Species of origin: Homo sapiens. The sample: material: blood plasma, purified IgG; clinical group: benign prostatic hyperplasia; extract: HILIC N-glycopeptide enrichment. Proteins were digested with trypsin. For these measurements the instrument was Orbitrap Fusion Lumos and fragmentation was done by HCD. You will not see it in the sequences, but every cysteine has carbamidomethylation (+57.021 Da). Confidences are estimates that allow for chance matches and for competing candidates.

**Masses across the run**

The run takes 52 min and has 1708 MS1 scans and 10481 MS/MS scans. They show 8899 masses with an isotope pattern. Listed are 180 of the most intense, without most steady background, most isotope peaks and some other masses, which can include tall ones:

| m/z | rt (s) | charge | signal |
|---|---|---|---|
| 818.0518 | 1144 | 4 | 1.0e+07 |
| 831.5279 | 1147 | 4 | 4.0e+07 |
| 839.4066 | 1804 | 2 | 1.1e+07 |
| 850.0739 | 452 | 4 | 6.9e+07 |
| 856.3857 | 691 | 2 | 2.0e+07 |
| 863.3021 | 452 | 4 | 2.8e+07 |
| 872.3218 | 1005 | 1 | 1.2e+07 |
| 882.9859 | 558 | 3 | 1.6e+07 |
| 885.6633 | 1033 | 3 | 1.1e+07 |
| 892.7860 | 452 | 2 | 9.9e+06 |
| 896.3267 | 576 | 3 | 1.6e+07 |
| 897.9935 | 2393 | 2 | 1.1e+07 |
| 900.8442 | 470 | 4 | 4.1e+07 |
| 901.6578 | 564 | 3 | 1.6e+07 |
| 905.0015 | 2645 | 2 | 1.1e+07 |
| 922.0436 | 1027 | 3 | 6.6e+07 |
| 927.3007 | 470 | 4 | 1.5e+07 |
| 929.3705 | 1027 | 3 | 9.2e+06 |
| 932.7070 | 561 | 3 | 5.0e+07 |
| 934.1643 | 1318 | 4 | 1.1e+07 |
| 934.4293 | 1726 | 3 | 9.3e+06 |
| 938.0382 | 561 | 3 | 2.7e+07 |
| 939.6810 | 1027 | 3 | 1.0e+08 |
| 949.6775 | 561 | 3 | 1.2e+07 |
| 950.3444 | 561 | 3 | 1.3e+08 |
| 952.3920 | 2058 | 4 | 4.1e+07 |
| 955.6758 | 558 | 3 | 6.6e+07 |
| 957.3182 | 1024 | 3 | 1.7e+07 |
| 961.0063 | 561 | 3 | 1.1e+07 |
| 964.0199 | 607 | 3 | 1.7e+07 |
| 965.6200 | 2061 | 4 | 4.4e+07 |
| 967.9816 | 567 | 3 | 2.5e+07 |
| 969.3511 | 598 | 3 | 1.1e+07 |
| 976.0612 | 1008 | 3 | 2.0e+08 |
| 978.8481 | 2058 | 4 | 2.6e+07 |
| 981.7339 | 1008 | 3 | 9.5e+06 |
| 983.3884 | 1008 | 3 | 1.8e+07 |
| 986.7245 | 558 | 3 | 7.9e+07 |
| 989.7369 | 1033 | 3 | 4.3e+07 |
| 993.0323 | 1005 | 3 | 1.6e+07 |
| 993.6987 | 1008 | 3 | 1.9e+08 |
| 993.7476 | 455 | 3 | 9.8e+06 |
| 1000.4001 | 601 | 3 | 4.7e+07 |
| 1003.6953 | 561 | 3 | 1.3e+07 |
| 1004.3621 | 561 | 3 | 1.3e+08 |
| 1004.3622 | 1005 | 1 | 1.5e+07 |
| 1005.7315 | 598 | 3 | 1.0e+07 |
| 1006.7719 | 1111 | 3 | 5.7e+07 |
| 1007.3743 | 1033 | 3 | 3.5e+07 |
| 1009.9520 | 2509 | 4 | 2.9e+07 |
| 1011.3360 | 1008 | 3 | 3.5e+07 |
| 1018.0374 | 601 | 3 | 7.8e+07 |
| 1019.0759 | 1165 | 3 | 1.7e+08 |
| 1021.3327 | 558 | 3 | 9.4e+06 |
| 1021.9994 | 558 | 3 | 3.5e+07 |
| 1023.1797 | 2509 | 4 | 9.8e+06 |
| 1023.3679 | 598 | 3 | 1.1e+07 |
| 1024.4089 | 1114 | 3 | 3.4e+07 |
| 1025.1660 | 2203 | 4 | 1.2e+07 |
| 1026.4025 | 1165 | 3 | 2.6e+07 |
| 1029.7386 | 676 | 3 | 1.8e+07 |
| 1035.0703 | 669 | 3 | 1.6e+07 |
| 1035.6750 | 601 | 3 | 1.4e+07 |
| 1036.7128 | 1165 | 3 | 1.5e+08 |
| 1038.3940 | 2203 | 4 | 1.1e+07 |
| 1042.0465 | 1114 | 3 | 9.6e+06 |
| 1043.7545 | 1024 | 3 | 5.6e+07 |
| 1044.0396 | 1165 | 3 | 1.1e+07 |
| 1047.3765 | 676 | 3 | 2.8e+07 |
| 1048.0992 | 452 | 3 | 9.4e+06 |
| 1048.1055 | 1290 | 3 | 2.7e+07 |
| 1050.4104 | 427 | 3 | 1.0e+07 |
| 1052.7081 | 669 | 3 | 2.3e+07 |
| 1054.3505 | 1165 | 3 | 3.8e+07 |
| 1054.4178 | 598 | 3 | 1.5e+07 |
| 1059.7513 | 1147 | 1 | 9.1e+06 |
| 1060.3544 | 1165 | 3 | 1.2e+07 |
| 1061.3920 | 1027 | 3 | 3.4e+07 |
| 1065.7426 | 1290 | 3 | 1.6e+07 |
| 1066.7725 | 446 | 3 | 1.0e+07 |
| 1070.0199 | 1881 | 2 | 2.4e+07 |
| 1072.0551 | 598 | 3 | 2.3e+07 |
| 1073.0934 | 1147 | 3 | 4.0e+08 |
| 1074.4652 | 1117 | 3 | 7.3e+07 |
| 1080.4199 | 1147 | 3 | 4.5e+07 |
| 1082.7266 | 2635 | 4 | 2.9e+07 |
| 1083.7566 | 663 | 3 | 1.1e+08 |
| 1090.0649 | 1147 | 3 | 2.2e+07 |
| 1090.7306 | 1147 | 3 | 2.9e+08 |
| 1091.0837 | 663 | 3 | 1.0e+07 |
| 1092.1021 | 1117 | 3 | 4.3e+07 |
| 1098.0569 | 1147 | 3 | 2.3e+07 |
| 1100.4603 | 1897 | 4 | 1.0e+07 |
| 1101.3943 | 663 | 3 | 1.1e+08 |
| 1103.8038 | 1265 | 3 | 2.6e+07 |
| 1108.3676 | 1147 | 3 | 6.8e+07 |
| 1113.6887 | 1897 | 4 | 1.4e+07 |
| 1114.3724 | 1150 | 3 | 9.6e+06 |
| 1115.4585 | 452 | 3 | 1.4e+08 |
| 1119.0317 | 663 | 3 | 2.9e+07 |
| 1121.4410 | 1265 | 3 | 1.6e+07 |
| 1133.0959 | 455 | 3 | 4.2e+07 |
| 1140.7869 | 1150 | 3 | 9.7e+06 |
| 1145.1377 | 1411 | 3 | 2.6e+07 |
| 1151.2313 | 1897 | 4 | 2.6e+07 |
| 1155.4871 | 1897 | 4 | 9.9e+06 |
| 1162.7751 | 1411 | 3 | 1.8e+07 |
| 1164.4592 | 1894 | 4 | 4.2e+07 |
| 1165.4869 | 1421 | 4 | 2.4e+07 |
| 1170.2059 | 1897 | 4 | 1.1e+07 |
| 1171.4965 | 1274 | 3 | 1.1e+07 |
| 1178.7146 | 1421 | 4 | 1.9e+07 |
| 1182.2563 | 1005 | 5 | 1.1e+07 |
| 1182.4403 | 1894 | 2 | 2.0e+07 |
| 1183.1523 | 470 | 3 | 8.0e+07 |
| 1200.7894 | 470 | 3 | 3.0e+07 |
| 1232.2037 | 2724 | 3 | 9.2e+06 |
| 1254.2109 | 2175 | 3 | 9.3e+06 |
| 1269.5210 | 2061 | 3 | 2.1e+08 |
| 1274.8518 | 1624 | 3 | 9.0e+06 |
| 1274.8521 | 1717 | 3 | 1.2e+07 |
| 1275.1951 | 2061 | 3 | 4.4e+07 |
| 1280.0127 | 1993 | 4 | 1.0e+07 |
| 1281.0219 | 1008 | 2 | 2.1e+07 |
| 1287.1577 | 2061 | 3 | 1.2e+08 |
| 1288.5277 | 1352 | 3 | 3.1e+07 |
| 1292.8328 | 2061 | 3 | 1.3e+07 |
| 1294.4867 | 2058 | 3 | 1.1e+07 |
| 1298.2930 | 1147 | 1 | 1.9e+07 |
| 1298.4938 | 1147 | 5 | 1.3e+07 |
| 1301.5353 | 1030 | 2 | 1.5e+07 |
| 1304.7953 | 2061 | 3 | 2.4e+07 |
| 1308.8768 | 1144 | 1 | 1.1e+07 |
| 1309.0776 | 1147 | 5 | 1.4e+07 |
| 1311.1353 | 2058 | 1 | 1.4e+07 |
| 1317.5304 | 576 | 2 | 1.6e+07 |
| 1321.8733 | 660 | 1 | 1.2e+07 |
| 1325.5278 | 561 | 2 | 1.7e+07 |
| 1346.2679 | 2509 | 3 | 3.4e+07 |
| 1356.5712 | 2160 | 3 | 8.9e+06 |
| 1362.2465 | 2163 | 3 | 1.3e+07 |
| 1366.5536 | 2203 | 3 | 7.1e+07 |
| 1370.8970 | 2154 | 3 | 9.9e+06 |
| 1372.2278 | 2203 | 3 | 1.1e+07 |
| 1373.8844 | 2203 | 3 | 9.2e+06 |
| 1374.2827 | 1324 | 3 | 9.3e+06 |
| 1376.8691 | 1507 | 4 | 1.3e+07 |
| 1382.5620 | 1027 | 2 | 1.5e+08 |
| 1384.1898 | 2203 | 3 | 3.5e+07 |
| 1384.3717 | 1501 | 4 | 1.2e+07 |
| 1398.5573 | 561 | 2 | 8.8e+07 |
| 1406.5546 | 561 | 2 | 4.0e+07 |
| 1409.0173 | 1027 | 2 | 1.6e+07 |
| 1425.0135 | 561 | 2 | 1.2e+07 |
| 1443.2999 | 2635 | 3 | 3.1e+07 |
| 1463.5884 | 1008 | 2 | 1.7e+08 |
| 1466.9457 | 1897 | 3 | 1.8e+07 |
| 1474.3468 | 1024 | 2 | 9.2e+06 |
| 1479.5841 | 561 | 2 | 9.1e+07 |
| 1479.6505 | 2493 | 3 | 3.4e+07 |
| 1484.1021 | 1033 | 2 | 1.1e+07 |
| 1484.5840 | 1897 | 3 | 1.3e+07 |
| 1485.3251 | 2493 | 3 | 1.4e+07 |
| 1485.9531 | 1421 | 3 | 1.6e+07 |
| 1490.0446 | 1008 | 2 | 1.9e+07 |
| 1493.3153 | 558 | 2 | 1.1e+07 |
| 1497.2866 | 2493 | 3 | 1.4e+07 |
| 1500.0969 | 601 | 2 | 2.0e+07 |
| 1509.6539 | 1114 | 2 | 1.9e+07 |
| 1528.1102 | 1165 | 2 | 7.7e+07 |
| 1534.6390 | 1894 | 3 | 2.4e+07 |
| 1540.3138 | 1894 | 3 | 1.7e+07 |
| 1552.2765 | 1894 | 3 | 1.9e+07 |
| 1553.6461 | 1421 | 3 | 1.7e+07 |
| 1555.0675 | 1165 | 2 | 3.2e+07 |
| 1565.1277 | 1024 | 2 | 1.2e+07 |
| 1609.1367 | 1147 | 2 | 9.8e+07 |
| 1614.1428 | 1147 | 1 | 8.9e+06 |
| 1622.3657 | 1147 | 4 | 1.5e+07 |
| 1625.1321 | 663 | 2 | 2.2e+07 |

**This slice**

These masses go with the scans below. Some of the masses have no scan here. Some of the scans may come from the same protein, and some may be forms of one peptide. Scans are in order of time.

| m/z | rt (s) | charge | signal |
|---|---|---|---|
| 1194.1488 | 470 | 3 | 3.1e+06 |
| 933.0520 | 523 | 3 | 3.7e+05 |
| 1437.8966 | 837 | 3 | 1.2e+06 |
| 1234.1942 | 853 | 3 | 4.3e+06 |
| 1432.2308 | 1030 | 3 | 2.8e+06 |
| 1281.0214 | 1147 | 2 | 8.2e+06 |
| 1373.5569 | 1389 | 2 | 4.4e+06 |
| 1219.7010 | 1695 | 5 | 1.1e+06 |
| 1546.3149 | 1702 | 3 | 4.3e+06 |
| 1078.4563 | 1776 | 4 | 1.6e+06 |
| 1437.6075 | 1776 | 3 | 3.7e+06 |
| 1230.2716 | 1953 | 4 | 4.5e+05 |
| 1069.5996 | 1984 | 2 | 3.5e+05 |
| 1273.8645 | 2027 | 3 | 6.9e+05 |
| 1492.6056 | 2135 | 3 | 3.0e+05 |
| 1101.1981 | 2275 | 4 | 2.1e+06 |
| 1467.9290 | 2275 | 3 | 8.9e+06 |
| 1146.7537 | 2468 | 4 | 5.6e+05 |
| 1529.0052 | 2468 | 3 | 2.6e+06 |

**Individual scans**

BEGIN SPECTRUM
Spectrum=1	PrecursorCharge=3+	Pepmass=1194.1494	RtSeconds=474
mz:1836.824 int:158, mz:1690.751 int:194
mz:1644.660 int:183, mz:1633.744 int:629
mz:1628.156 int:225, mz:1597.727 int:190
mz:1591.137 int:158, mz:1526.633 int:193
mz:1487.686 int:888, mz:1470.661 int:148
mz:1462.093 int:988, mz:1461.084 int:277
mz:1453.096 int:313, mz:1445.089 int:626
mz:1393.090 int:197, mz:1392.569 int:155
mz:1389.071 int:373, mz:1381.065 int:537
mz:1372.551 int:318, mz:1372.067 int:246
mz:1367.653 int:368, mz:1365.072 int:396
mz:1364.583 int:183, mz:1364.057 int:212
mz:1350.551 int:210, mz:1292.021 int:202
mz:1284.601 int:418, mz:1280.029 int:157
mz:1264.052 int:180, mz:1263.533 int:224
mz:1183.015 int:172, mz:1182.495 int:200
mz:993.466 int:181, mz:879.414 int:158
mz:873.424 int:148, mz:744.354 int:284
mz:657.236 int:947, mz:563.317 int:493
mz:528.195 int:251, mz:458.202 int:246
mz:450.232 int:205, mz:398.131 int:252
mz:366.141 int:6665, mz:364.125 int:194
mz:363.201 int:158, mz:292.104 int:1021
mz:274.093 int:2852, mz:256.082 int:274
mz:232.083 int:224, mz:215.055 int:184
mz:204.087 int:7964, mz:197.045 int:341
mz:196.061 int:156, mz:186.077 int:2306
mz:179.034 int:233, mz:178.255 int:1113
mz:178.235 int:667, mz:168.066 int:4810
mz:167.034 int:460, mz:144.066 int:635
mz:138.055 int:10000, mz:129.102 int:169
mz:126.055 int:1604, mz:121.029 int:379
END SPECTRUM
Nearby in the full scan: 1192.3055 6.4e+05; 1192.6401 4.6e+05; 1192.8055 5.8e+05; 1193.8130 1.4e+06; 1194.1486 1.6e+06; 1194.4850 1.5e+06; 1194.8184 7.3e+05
Proposed sequence: YKNNSDISSTR, glycosylated (about 2296 Da of glycan, composition uncertain)
Confidence in the match: 90%
Protein: Immunoglobulin heavy constant mu (IGHM, P01871)
Labelled peaks: 138.055 = ox HexNAc fragment | 204.087 = ox HexNAc | 366.141 = ox HexHexNAc | 168.066 = ox HexNAc-2H2O | 186.077 = ox HexNAc-H2O | 1487.686 = Y1 | 144.066 = ox HexNAc fragment | 1633.744 = Y1+Fuc | 563.317 = y5 | 744.354 = Y1(2+) | 528.195 = ox Hex2HexNAc | 450.232 = y4 | 993.466 = y9 | 879.414 = y8 | 1836.824 = Y2+Fuc | 363.201 = y3

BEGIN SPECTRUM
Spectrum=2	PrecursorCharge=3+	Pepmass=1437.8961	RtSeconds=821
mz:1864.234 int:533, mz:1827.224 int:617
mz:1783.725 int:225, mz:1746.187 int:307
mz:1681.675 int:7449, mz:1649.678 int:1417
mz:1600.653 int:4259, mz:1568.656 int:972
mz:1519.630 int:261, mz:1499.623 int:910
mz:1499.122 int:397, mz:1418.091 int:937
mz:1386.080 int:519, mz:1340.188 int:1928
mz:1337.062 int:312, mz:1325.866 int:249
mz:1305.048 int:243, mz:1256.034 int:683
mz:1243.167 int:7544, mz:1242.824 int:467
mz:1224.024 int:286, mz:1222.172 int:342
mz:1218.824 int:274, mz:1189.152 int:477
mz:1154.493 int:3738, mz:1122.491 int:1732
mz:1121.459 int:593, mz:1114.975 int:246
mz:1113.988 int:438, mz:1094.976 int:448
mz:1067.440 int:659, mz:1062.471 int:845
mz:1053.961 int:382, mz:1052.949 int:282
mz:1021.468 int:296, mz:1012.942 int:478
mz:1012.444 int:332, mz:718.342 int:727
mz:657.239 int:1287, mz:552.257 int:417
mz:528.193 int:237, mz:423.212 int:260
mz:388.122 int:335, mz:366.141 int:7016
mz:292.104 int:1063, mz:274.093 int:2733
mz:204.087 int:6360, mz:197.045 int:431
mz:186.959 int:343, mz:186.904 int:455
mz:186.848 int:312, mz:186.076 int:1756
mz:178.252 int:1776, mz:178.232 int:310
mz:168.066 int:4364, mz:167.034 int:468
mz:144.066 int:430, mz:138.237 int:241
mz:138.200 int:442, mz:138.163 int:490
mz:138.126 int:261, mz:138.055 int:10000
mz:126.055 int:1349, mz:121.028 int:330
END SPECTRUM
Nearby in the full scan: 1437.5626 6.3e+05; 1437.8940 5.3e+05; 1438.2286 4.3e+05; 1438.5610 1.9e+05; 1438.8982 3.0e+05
Proposed sequence: unknown

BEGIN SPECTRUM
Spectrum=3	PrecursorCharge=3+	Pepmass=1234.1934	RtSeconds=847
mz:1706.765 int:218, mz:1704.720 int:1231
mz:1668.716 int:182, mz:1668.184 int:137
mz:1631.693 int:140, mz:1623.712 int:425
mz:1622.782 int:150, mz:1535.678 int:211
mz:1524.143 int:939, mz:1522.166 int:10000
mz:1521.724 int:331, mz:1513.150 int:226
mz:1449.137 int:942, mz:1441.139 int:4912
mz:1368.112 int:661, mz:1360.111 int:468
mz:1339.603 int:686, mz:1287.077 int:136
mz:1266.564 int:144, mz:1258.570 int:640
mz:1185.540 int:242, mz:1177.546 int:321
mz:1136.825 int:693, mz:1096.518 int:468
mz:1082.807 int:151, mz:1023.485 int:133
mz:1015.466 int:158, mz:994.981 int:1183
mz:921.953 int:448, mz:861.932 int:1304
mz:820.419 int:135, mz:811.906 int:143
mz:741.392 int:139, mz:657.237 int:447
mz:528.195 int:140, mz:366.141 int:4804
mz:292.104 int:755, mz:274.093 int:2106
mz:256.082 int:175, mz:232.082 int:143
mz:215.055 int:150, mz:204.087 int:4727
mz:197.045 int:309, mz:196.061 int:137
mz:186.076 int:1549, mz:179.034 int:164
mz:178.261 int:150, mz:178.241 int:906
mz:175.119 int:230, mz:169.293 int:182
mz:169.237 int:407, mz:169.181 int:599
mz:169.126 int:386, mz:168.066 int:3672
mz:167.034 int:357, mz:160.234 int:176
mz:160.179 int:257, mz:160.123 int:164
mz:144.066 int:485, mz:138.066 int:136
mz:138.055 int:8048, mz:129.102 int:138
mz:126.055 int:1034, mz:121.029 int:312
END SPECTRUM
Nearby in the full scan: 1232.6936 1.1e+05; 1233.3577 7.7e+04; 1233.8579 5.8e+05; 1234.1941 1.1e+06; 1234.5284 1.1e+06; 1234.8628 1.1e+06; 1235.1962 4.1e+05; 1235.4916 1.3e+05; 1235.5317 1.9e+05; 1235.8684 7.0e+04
Proposed sequence: not identified

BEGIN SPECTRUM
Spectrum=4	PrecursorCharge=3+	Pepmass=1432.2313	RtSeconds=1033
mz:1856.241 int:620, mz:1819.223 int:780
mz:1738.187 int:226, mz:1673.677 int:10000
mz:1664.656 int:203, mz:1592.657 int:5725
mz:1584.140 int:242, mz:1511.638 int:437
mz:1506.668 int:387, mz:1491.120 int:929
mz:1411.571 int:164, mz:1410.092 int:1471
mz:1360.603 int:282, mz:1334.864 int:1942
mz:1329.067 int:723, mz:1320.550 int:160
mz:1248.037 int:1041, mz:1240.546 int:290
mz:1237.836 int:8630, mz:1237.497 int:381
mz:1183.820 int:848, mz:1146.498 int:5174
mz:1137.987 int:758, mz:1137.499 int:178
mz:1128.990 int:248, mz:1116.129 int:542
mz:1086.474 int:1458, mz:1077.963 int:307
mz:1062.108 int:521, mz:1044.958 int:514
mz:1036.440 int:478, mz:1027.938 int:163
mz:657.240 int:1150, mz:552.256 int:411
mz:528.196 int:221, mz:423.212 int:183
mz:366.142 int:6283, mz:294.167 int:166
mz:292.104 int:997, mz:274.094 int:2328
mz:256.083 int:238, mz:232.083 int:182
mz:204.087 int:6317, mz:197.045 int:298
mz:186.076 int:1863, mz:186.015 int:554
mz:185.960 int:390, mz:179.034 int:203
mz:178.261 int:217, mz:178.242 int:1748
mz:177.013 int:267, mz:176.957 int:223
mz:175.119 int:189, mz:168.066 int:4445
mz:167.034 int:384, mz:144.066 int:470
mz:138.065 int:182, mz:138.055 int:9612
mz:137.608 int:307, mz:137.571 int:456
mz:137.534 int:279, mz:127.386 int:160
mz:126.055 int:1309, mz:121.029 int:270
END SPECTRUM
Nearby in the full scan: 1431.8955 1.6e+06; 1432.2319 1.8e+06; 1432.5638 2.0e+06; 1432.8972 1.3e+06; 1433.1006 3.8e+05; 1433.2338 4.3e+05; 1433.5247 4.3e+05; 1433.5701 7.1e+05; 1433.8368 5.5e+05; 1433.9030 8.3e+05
Proposed sequence: RHEEGHMLN[Glycan:HexNAc4Hex5NeuAc2]CTCFGQGR as its M+1 isotope
Confidence in the match: 90%
Protein: Fibronectin (FN1, P02751)
Labelled peaks: 138.055 = ox HexNAc fragment | 204.087 = ox HexNAc | 366.142 = ox HexHexNAc | 1146.498 = Y1(2+) | 168.066 = ox HexNAc-2H2O | 274.094 = ox NeuAc-H2O | 186.076 = ox HexNAc-H2O | 1410.092 = Y4(2+) | 1086.474 = b9-H2O | 657.240 = ox HexHexNAcNeuAc | 1248.037 = Y2(2+) | 292.104 = ox NeuAc | 1491.120 = Y5(2+) | 1329.067 = Y3(2+) | 1044.958 = Y0(2+) | 144.066 = ox HexNAc fragment | 552.256 = b4 | 528.196 = ox Hex2HexNAc | 175.119 = y1 | 423.212 = b3 | 294.167 = b2

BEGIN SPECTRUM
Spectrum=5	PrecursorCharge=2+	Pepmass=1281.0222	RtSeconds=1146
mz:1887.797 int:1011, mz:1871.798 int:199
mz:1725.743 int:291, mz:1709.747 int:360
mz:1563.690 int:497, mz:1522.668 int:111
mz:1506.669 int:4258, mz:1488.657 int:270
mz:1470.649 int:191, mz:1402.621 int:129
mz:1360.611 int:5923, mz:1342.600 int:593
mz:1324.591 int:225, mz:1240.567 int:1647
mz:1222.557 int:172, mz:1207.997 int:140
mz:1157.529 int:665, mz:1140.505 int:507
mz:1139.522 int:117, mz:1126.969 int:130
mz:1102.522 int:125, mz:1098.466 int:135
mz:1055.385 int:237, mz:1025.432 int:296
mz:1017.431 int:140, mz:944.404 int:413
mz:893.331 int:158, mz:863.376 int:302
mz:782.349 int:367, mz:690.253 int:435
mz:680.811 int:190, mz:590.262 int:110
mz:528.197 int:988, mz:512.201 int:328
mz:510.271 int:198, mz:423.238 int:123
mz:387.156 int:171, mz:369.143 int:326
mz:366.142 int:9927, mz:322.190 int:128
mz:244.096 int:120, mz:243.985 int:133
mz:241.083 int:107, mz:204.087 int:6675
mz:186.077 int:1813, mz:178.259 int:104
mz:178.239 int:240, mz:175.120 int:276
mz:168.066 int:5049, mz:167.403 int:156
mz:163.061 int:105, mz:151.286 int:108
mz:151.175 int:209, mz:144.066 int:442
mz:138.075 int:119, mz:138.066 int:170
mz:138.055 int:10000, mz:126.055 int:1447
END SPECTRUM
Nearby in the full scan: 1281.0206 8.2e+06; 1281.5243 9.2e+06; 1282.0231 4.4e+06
Proposed sequence: EEQFN[Glycan:HexNAc3Hex4Fuc1]STFR
Confidence in the match: 90%
Protein: Immunoglobulin heavy constant gamma 2 (IGHG2, P01859)
Labelled peaks: 138.055 = ox HexNAc fragment | 366.142 = ox HexHexNAc | 204.087 = ox HexNAc | 1360.611 = Y1 | 168.066 = ox HexNAc-2H2O | 1506.669 = Y1+Fuc | 186.077 = ox HexNAc-H2O | 1887.797 = Y4 | 528.197 = ox Hex2HexNAc | 1157.529 = Y0 | 1563.690 = Y2 | 144.066 = ox HexNAc fragment | 944.404 = Y4(2+) | 782.349 = Y2(2+) | 1709.747 = Y2+Fuc | 512.201 = ox HexHexNAcFuc | 369.143 = b3-H2O | 863.376 = Y3(2+) | 1025.432 = Y5(2+) | 1725.743 = Y3 | 175.120 = y1 | 510.271 = y4 | 680.811 = Y1(2+) | 387.156 = b3 | 322.190 = y2 | 423.238 = y3 | 241.083 = b2-H2O

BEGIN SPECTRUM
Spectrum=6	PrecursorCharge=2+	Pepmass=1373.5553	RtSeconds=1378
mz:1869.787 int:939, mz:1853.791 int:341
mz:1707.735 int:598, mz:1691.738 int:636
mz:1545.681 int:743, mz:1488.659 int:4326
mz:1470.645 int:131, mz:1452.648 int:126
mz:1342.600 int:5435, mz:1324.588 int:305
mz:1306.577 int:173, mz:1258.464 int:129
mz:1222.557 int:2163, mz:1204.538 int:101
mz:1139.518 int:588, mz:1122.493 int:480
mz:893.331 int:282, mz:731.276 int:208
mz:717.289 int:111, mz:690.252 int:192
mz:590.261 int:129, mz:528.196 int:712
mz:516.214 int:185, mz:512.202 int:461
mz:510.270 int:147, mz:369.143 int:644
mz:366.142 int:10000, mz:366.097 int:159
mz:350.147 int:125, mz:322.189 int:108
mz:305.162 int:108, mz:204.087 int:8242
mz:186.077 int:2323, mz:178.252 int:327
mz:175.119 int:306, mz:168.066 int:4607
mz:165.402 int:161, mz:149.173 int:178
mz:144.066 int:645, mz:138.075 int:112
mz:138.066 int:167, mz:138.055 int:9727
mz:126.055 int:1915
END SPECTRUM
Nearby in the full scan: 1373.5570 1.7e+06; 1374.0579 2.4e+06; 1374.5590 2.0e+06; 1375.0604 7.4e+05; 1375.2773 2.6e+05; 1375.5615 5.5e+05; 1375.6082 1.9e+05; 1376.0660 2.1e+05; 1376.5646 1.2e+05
Proposed sequence: unknown

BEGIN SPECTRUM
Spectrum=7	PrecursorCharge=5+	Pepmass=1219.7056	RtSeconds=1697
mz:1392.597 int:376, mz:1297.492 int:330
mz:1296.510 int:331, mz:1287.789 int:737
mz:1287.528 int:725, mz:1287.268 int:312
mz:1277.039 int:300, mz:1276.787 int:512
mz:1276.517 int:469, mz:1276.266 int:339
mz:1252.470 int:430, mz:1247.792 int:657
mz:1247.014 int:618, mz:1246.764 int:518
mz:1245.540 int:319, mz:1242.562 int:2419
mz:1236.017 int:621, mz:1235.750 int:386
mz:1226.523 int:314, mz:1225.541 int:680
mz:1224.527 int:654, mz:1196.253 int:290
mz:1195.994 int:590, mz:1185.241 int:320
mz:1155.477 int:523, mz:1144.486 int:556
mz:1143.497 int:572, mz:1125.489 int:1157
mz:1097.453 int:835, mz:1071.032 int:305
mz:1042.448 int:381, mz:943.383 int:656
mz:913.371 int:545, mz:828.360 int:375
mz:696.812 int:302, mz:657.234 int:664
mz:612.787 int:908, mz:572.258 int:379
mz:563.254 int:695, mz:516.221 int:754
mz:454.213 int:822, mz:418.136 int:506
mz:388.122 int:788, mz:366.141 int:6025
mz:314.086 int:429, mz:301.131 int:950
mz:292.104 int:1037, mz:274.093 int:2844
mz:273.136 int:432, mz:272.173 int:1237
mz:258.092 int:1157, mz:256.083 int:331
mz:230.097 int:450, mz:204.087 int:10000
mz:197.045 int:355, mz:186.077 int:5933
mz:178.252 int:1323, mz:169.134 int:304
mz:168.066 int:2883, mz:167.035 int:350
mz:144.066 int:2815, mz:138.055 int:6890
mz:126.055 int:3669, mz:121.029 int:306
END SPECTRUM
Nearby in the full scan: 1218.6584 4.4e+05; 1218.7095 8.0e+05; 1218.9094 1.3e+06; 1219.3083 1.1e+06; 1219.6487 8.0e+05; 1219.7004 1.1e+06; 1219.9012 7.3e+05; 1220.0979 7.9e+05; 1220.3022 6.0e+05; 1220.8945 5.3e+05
Proposed sequence: none found

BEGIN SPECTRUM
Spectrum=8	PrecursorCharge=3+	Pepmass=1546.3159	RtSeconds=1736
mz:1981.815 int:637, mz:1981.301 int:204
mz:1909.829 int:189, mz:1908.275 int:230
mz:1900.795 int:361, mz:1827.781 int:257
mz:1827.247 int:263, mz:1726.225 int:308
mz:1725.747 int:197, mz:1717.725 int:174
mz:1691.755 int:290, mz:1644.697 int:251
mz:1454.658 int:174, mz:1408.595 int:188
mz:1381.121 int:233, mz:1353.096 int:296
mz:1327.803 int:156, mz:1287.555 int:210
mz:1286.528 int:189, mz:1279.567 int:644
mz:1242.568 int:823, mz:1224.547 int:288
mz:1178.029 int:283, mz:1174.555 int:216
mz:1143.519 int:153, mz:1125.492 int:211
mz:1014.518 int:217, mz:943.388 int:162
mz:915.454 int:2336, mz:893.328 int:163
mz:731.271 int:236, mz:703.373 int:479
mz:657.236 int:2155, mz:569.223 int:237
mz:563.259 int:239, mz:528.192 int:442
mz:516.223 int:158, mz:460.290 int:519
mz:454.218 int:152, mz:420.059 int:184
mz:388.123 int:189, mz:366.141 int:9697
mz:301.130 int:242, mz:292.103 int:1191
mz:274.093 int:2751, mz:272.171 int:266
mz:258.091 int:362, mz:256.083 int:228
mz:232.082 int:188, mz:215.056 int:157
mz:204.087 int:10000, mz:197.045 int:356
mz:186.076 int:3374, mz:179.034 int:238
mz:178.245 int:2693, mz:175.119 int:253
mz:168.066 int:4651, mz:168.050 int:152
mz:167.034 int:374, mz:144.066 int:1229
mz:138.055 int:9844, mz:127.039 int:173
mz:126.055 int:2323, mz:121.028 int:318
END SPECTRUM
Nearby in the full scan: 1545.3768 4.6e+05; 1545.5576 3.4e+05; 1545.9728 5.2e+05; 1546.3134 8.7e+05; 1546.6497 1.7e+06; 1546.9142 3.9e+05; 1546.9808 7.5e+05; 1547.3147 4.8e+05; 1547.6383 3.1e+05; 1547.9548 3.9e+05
Proposed sequence: GLTFQQNASSM[Oxidation]CVPDQDTAIR, glycosylated (about 2280 Da of glycan, composition uncertain), taking the precursor as the M+2 isotope peak
Confidence in the match: 90%
Protein: Immunoglobulin heavy constant mu (IGHM, P01871) (or a close relative)
Labelled peaks: 204.087 = ox HexNAc | 138.055 = ox HexNAc fragment | 366.141 = ox HexHexNAc | 168.066 = ox HexNAc-2H2O | 186.076 = ox HexNAc-H2O | 915.454 = y8 | 144.066 = ox HexNAc fragment | 1279.567 = Y1(2+) | 460.290 = y4 | 703.373 = y6 | 528.192 = ox Hex2HexNAc | 1178.029 = Y0(2+) | 175.119 = y1 | 1381.121 = Y2(2+) | 1014.518 = y9 | 1174.555 = y10

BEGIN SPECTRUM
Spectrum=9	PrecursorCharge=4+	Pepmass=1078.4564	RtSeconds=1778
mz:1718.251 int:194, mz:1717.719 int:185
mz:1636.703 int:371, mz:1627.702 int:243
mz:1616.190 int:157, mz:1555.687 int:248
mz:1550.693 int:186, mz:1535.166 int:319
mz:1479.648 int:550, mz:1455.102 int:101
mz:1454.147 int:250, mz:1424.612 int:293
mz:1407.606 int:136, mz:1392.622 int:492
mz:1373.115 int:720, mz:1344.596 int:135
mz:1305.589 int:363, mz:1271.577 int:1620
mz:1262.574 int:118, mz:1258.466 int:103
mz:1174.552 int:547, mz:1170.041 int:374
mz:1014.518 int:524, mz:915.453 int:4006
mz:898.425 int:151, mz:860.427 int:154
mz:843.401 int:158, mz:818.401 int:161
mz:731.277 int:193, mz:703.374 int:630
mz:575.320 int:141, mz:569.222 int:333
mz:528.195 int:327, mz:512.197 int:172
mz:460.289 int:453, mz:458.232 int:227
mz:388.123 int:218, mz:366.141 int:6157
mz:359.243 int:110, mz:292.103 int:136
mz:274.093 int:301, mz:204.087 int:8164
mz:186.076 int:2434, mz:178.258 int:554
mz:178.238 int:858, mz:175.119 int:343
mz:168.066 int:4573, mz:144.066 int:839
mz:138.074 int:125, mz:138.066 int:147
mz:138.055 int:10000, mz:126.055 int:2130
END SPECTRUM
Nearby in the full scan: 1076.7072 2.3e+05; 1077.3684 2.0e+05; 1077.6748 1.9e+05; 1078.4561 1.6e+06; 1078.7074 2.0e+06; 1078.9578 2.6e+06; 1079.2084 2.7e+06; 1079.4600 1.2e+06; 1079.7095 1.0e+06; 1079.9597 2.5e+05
Proposed sequence: GLTFQQNASSMCVPDQDTAIR plus an N-glycan near 1972 Da; its composition is open
Confidence in the match: 90%
Protein: Immunoglobulin heavy constant mu (IGHM, P01871) (or a close relative)
Labelled peaks: 138.055 = ox HexNAc fragment | 204.087 = ox HexNAc | 366.141 = ox HexHexNAc | 168.066 = ox HexNAc-2H2O | 915.453 = y8 | 186.076 = ox HexNAc-H2O | 1271.577 = Y1(2+) | 144.066 = ox HexNAc fragment | 1373.115 = Y2(2+) | 703.374 = y6 | 1479.648 = y13 | 1174.552 = y10 | 1014.518 = y9 | 1392.622 = y12 | 460.289 = y4 | 1170.041 = Y0(2+) | 1636.703 = b15 | 1305.589 = y11 | 175.119 = y1 | 528.195 = ox Hex2HexNAc | 1535.166 = Y4(2+) | 1424.612 = b13 | 1454.147 = Y3(2+) | 458.232 = y8(2+) | 1550.693 = y14 | 512.197 = ox HexHexNAcFuc | 818.401 = y7 | 843.401 = b8-NH3 | 1616.190 = Y5(2+) | 860.427 = b8 | 898.425 = y8-NH3 | 575.320 = y5 | 1407.606 = b13-NH3 | 1344.596 = Y1+Fuc(2+) | 359.243 = y3

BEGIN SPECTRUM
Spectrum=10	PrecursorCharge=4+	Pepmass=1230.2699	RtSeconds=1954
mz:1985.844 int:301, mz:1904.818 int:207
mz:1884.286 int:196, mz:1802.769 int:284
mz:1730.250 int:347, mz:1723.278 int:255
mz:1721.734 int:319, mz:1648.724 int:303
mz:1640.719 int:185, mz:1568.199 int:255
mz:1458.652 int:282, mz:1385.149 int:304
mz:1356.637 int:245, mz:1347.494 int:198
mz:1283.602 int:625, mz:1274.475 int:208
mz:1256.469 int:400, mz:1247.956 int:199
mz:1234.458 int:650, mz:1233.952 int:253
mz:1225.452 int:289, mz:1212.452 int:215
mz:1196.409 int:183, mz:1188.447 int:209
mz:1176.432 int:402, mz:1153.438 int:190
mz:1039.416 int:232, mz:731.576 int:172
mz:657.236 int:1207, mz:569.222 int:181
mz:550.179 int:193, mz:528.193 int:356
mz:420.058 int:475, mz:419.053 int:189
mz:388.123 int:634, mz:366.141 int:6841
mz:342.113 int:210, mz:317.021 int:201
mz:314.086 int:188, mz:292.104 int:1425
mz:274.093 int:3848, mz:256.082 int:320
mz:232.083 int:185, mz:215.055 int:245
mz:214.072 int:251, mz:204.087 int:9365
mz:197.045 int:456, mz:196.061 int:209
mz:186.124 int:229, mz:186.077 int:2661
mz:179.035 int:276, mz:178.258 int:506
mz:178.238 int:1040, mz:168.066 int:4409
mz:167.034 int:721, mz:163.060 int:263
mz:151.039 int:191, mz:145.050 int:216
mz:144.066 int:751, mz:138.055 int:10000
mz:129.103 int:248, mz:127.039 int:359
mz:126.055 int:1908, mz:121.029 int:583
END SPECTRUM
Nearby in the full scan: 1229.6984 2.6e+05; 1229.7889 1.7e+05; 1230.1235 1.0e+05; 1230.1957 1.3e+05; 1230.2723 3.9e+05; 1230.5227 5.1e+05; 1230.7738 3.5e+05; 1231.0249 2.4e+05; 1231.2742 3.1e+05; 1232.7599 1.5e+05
Proposed sequence: not identified

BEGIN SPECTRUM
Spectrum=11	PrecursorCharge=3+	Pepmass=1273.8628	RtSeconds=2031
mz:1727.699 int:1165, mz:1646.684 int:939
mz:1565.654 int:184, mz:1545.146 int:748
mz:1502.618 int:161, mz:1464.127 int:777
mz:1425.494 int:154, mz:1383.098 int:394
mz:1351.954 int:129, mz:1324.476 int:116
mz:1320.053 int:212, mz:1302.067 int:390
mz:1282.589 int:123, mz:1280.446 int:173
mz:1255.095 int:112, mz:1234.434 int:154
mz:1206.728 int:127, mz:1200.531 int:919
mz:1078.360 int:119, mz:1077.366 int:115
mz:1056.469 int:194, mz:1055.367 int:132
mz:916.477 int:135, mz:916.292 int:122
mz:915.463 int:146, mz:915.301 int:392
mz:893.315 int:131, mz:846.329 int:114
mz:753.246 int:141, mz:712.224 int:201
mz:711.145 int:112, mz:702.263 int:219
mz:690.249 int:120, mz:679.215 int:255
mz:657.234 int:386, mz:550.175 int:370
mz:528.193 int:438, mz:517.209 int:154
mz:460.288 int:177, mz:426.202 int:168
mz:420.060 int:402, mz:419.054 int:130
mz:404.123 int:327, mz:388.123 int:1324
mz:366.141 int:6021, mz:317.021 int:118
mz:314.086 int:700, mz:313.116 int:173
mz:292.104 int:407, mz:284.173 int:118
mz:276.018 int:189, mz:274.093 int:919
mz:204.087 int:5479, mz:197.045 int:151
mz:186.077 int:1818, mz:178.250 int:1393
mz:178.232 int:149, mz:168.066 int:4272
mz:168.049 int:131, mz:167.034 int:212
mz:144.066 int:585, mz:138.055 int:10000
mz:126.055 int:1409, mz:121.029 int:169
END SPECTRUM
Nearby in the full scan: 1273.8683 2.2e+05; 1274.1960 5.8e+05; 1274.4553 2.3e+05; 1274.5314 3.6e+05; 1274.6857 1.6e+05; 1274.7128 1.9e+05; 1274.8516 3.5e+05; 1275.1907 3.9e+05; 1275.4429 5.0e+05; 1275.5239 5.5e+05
Proposed sequence: DQCIVDDITYNVNDTFHK, glycosylated (about 1623 Da of glycan, composition uncertain)
Confidence in the match: 90%
Protein: Fibronectin (FN1, P02751)
Labelled peaks: 138.055 = ox HexNAc fragment | 366.141 = ox HexHexNAc | 204.087 = ox HexNAc | 168.066 = ox HexNAc-2H2O | 186.077 = ox HexNAc-H2O | 1200.531 = Y1(2+) | 1464.127 = Y4(2+) | 1545.146 = Y5(2+) | 144.066 = ox HexNAc fragment | 528.193 = ox Hex2HexNAc | 1383.098 = Y3(2+) | 1302.067 = Y2(2+) | 404.123 = b3 | 517.209 = b4 | 284.173 = y2 | 846.329 = b7

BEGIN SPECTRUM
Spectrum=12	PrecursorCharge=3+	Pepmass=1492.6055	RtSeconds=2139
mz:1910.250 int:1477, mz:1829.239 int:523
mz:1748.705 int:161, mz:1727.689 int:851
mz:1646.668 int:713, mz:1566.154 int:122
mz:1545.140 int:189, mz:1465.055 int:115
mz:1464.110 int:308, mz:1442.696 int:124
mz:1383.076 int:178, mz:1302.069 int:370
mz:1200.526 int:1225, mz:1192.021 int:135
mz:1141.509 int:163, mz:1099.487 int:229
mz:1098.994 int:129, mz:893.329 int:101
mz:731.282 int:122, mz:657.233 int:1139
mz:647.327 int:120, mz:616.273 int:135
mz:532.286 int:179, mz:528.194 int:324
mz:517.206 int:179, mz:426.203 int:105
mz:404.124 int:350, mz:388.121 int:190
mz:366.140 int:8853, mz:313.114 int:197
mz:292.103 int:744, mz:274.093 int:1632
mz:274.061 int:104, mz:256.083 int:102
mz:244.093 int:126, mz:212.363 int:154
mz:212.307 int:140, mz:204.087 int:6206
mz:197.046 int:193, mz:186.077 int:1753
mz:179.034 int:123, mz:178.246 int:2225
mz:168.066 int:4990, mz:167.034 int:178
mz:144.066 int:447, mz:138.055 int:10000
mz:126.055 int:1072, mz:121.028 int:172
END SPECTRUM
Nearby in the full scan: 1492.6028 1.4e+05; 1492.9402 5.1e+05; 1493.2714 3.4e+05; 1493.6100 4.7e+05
Proposed sequence: DQCIVDDITYNVN[Glycan:HexNAc5Hex6NeuAc1]DTFHK
Confidence in the match: 90%
Protein: Fibronectin (FN1, P02751)
Labelled peaks: 138.055 = ox HexNAc fragment | 366.140 = ox HexHexNAc | 204.087 = ox HexNAc | 168.066 = ox HexNAc-2H2O | 186.077 = ox HexNAc-H2O | 274.093 = ox NeuAc-H2O | 1200.526 = Y1(2+) | 657.233 = ox HexHexNAcNeuAc | 292.103 = ox NeuAc | 144.066 = ox HexNAc fragment | 1302.069 = Y2(2+) | 404.124 = b3 | 528.194 = ox Hex2HexNAc | 1464.110 = Y4(2+) | 1099.487 = Y0(2+) isotope | 1545.140 = Y5(2+) | 532.286 = y4 | 517.206 = b4 | 616.273 = b5 | 1098.994 = Y0(2+) | 244.093 = b2

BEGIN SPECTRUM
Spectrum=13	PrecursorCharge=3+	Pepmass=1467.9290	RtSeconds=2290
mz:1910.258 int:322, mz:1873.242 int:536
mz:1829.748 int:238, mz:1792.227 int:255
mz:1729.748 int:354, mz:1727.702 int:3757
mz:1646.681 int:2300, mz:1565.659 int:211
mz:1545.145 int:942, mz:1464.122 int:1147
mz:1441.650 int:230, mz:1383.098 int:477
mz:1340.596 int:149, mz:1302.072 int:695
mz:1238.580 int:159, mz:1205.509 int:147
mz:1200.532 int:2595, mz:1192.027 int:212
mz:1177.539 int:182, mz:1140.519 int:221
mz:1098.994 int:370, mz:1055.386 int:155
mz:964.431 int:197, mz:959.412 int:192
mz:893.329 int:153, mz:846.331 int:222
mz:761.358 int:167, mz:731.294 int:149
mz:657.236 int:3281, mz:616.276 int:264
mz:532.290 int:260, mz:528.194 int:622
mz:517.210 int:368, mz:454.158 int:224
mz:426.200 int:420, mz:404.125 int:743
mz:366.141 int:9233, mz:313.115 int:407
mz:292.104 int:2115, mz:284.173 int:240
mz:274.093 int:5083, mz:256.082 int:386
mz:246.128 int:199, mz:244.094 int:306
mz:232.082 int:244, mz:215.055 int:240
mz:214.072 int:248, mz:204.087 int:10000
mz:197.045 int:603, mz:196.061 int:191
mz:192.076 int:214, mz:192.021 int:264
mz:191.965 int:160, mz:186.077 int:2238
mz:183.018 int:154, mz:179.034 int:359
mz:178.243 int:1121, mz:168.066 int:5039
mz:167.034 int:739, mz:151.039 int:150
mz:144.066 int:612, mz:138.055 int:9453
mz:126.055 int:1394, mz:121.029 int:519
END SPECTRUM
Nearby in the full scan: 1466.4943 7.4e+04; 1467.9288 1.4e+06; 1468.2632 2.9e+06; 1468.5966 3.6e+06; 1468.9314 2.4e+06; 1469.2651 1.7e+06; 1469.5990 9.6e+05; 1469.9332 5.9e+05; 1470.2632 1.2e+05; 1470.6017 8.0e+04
Proposed sequence: DQCIVDDITYNVN[Glycan:HexNAc4Hex5NeuAc2]DTFHK
Confidence in the match: 90%
Protein: Fibronectin (FN1, P02751)
Labelled peaks: 204.087 = ox HexNAc | 138.055 = ox HexNAc fragment | 366.141 = ox HexHexNAc | 274.093 = ox NeuAc-H2O | 168.066 = ox HexNAc-2H2O | 657.236 = ox HexHexNAcNeuAc | 1200.532 = Y1(2+) | 186.077 = ox HexNAc-H2O | 292.104 = ox NeuAc | 1464.122 = Y4(2+) | 1545.145 = Y5(2+) | 404.125 = b3 | 1302.072 = Y2(2+) | 528.194 = ox Hex2HexNAc | 144.066 = ox HexNAc fragment | 1383.098 = Y3(2+) | 1098.994 = Y0(2+) | 517.210 = b4 | 244.094 = b2 | 616.276 = b5 | 532.290 = y4 | 284.173 = y2 | 846.331 = b7 | 959.412 = b8 | 761.358 = y6 | 1238.580 = y10 | 731.294 = b6 | 1205.509 = b10-H2O

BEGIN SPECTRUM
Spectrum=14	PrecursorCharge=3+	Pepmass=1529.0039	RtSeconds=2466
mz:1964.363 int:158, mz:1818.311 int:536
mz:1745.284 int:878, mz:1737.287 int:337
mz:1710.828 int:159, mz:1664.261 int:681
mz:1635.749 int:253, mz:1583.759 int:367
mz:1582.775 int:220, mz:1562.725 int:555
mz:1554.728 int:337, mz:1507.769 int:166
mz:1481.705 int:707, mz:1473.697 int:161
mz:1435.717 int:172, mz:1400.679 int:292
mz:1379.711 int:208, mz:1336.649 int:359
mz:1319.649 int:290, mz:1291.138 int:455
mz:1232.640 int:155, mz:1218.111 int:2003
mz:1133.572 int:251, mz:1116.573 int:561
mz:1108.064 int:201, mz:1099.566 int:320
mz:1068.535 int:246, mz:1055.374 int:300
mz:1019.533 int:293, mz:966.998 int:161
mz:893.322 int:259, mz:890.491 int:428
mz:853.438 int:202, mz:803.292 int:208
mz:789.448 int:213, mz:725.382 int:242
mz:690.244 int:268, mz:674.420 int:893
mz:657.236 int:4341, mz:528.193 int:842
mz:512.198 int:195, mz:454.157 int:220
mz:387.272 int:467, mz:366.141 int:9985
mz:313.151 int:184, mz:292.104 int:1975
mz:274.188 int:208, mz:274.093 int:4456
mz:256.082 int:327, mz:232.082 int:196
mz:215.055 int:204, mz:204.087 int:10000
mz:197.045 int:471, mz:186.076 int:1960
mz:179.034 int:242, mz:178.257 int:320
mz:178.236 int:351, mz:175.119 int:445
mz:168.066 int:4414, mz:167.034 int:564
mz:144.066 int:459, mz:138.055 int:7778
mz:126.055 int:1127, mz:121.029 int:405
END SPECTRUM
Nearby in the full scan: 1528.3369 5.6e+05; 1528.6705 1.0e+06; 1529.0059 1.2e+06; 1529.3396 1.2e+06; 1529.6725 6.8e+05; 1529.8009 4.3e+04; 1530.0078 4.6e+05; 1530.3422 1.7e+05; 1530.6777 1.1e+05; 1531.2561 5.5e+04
Proposed sequence: LDAPTNLQFVN[Glycan:HexNAc4Hex5Fuc1NeuAc2]ETDSTVLVR as its M+2 isotope
Confidence in the match: 90%
Protein: Fibronectin (FN1, P02751)
Labelled peaks: 204.087 = ox HexNAc | 366.141 = ox HexHexNAc | 138.055 = ox HexNAc fragment | 274.093 = ox NeuAc-H2O | 168.066 = ox HexNAc-2H2O | 657.236 = ox HexHexNAcNeuAc | 1218.111 = Y1(2+) | 292.104 = ox NeuAc | 186.076 = ox HexNAc-H2O | 674.420 = y6 | 528.193 = ox Hex2HexNAc | 1481.705 = Y4(2+) | 1116.573 = y10-NH3 | 1562.725 = Y5(2+) | 387.272 = y3 | 144.066 = ox HexNAc fragment | 1291.138 = Y1+Fuc(2+) | 175.119 = y1 | 890.491 = y8 | 1099.566 = b10 | 1019.533 = y9 | 1400.679 = Y3(2+) | 1319.649 = Y2(2+) | 1133.572 = y10 | 725.382 = b7 | 789.448 = y7 | 274.188 = y2 | 1379.711 = y12 | 853.438 = b8 | 512.198 = ox HexHexNAcFuc | 313.151 = internal PTN | 1507.769 = y13 | 966.998 = y17(2+) | 1232.640 = y11

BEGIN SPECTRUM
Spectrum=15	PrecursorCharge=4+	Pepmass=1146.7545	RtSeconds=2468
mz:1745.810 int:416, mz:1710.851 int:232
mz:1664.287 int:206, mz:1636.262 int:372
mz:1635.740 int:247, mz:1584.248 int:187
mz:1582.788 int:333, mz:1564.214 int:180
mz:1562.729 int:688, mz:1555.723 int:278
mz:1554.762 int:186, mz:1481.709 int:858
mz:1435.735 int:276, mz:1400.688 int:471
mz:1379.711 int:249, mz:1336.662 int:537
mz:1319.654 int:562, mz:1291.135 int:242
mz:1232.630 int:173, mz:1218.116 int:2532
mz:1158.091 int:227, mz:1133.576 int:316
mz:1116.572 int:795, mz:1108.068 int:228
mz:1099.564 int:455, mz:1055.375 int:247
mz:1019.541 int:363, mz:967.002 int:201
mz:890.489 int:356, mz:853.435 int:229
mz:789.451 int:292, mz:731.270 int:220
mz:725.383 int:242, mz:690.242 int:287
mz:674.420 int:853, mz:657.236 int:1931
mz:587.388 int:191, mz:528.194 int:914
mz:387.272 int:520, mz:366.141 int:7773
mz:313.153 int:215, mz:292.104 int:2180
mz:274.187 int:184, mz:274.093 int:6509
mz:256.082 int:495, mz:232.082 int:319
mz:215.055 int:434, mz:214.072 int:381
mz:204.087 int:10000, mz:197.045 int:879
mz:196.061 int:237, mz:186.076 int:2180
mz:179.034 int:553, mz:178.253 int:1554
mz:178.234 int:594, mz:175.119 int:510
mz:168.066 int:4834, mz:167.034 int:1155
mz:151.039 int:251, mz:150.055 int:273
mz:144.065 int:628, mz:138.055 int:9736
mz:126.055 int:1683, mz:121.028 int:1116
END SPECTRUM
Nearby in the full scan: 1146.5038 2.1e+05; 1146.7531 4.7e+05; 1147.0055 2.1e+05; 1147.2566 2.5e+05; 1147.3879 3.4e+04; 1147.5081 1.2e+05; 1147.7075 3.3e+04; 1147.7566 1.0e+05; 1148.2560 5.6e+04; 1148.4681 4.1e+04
Proposed sequence: LDAPTNLQFVN[Glycan:HexNAc4Hex5Fuc1NeuAc2]ETDSTVLVR as its M+1 isotope
Confidence in the match: 90%
Protein: Fibronectin (FN1, P02751)
Labelled peaks: 204.087 = ox HexNAc | 138.055 = ox HexNAc fragment | 366.141 = ox HexHexNAc | 274.093 = ox NeuAc-H2O | 168.066 = ox HexNAc-2H2O | 1218.116 = Y1(2+) | 186.076 = ox HexNAc-H2O | 292.104 = ox NeuAc | 657.236 = ox HexHexNAcNeuAc | 528.194 = ox Hex2HexNAc | 1481.709 = Y4(2+) | 674.420 = y6 | 1116.572 = y10-NH3 | 1562.729 = Y5(2+) | 144.065 = ox HexNAc fragment | 1319.654 = Y2(2+) | 387.272 = y3 | 175.119 = y1 | 1400.688 = Y3(2+) | 1099.564 = b10 | 1019.541 = y9 | 890.489 = y8 | 1133.576 = y10 | 789.451 = y7 | 1379.711 = y12 | 1291.135 = Y1+Fuc(2+) | 725.383 = b7 | 853.435 = b8 | 313.153 = internal PTN | 967.002 = y17(2+) | 587.388 = y5 | 274.187 = y2 | 1232.630 = y11

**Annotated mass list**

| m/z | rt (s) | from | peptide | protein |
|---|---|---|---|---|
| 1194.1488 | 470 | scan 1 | YKNNSDISSTR carrying about 2296 Da of N-glycan of unsettled composition | IGHM |
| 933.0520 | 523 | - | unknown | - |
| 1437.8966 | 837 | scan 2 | unknown | - |
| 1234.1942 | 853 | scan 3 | unknown | - |
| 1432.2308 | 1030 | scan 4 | RHEEGHMLN[Glycan:HexNAc4Hex5NeuAc2]CTCFGQGR as its M+1 isotope | FN1 |
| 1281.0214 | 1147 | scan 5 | EEQFN[Glycan:HexNAc3Hex4Fuc1]STFR | IGHG2 |
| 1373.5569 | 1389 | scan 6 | unknown | - |
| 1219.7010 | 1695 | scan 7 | unknown | - |
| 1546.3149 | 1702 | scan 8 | GLTFQQNASSM[Oxidation]CVPDQDTAIR plus an N-glycan near 2280 Da; its composition is open, taking the precursor as the M+2 isotope peak | IGHM (or a close relative) |
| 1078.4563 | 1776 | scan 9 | GLTFQQNASSMCVPDQDTAIR plus an N-glycan near 1972 Da; its composition is open | IGHM (or a close relative) |
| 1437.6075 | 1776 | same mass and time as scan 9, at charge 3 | GLTFQQNASSMCVPDQDTAIR plus an N-glycan near 1972 Da; its composition is open | IGHM (or a close relative) |
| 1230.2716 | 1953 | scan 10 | unknown | - |
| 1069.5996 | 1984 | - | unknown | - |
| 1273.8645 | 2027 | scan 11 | DQCIVDDITYNVNDTFHK plus an N-glycan near 1623 Da; its composition is open | FN1 |
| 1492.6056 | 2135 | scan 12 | DQCIVDDITYNVN[Glycan:HexNAc5Hex6NeuAc1]DTFHK | FN1 |
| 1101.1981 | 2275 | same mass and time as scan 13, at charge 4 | DQCIVDDITYNVN[Glycan:HexNAc4Hex5NeuAc2]DTFHK | FN1 |
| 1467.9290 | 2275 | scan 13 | DQCIVDDITYNVN[Glycan:HexNAc4Hex5NeuAc2]DTFHK | FN1 |
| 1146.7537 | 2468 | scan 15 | LDAPTNLQFVN[Glycan:HexNAc4Hex5Fuc1NeuAc2]ETDSTVLVR as its M+1 isotope | FN1 |
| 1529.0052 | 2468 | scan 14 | LDAPTNLQFVN[Glycan:HexNAc4Hex5Fuc1NeuAc2]ETDSTVLVR as its M+2 isotope | FN1 |

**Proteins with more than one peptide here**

- Scans 1, 8 and 9: 2 peptides of Immunoglobulin heavy constant mu (IGHM, P01871). These scans cover residues 44-54 and 203-223 of its 474 residues. 1 of the peptides could also come from a close relative.
- Scans 4, 11, 12, 13, 14 and 15: 3 peptides of Fibronectin (FN1, P02751). These scans cover residues 516-550 and 997-1016 of its 2477 residues.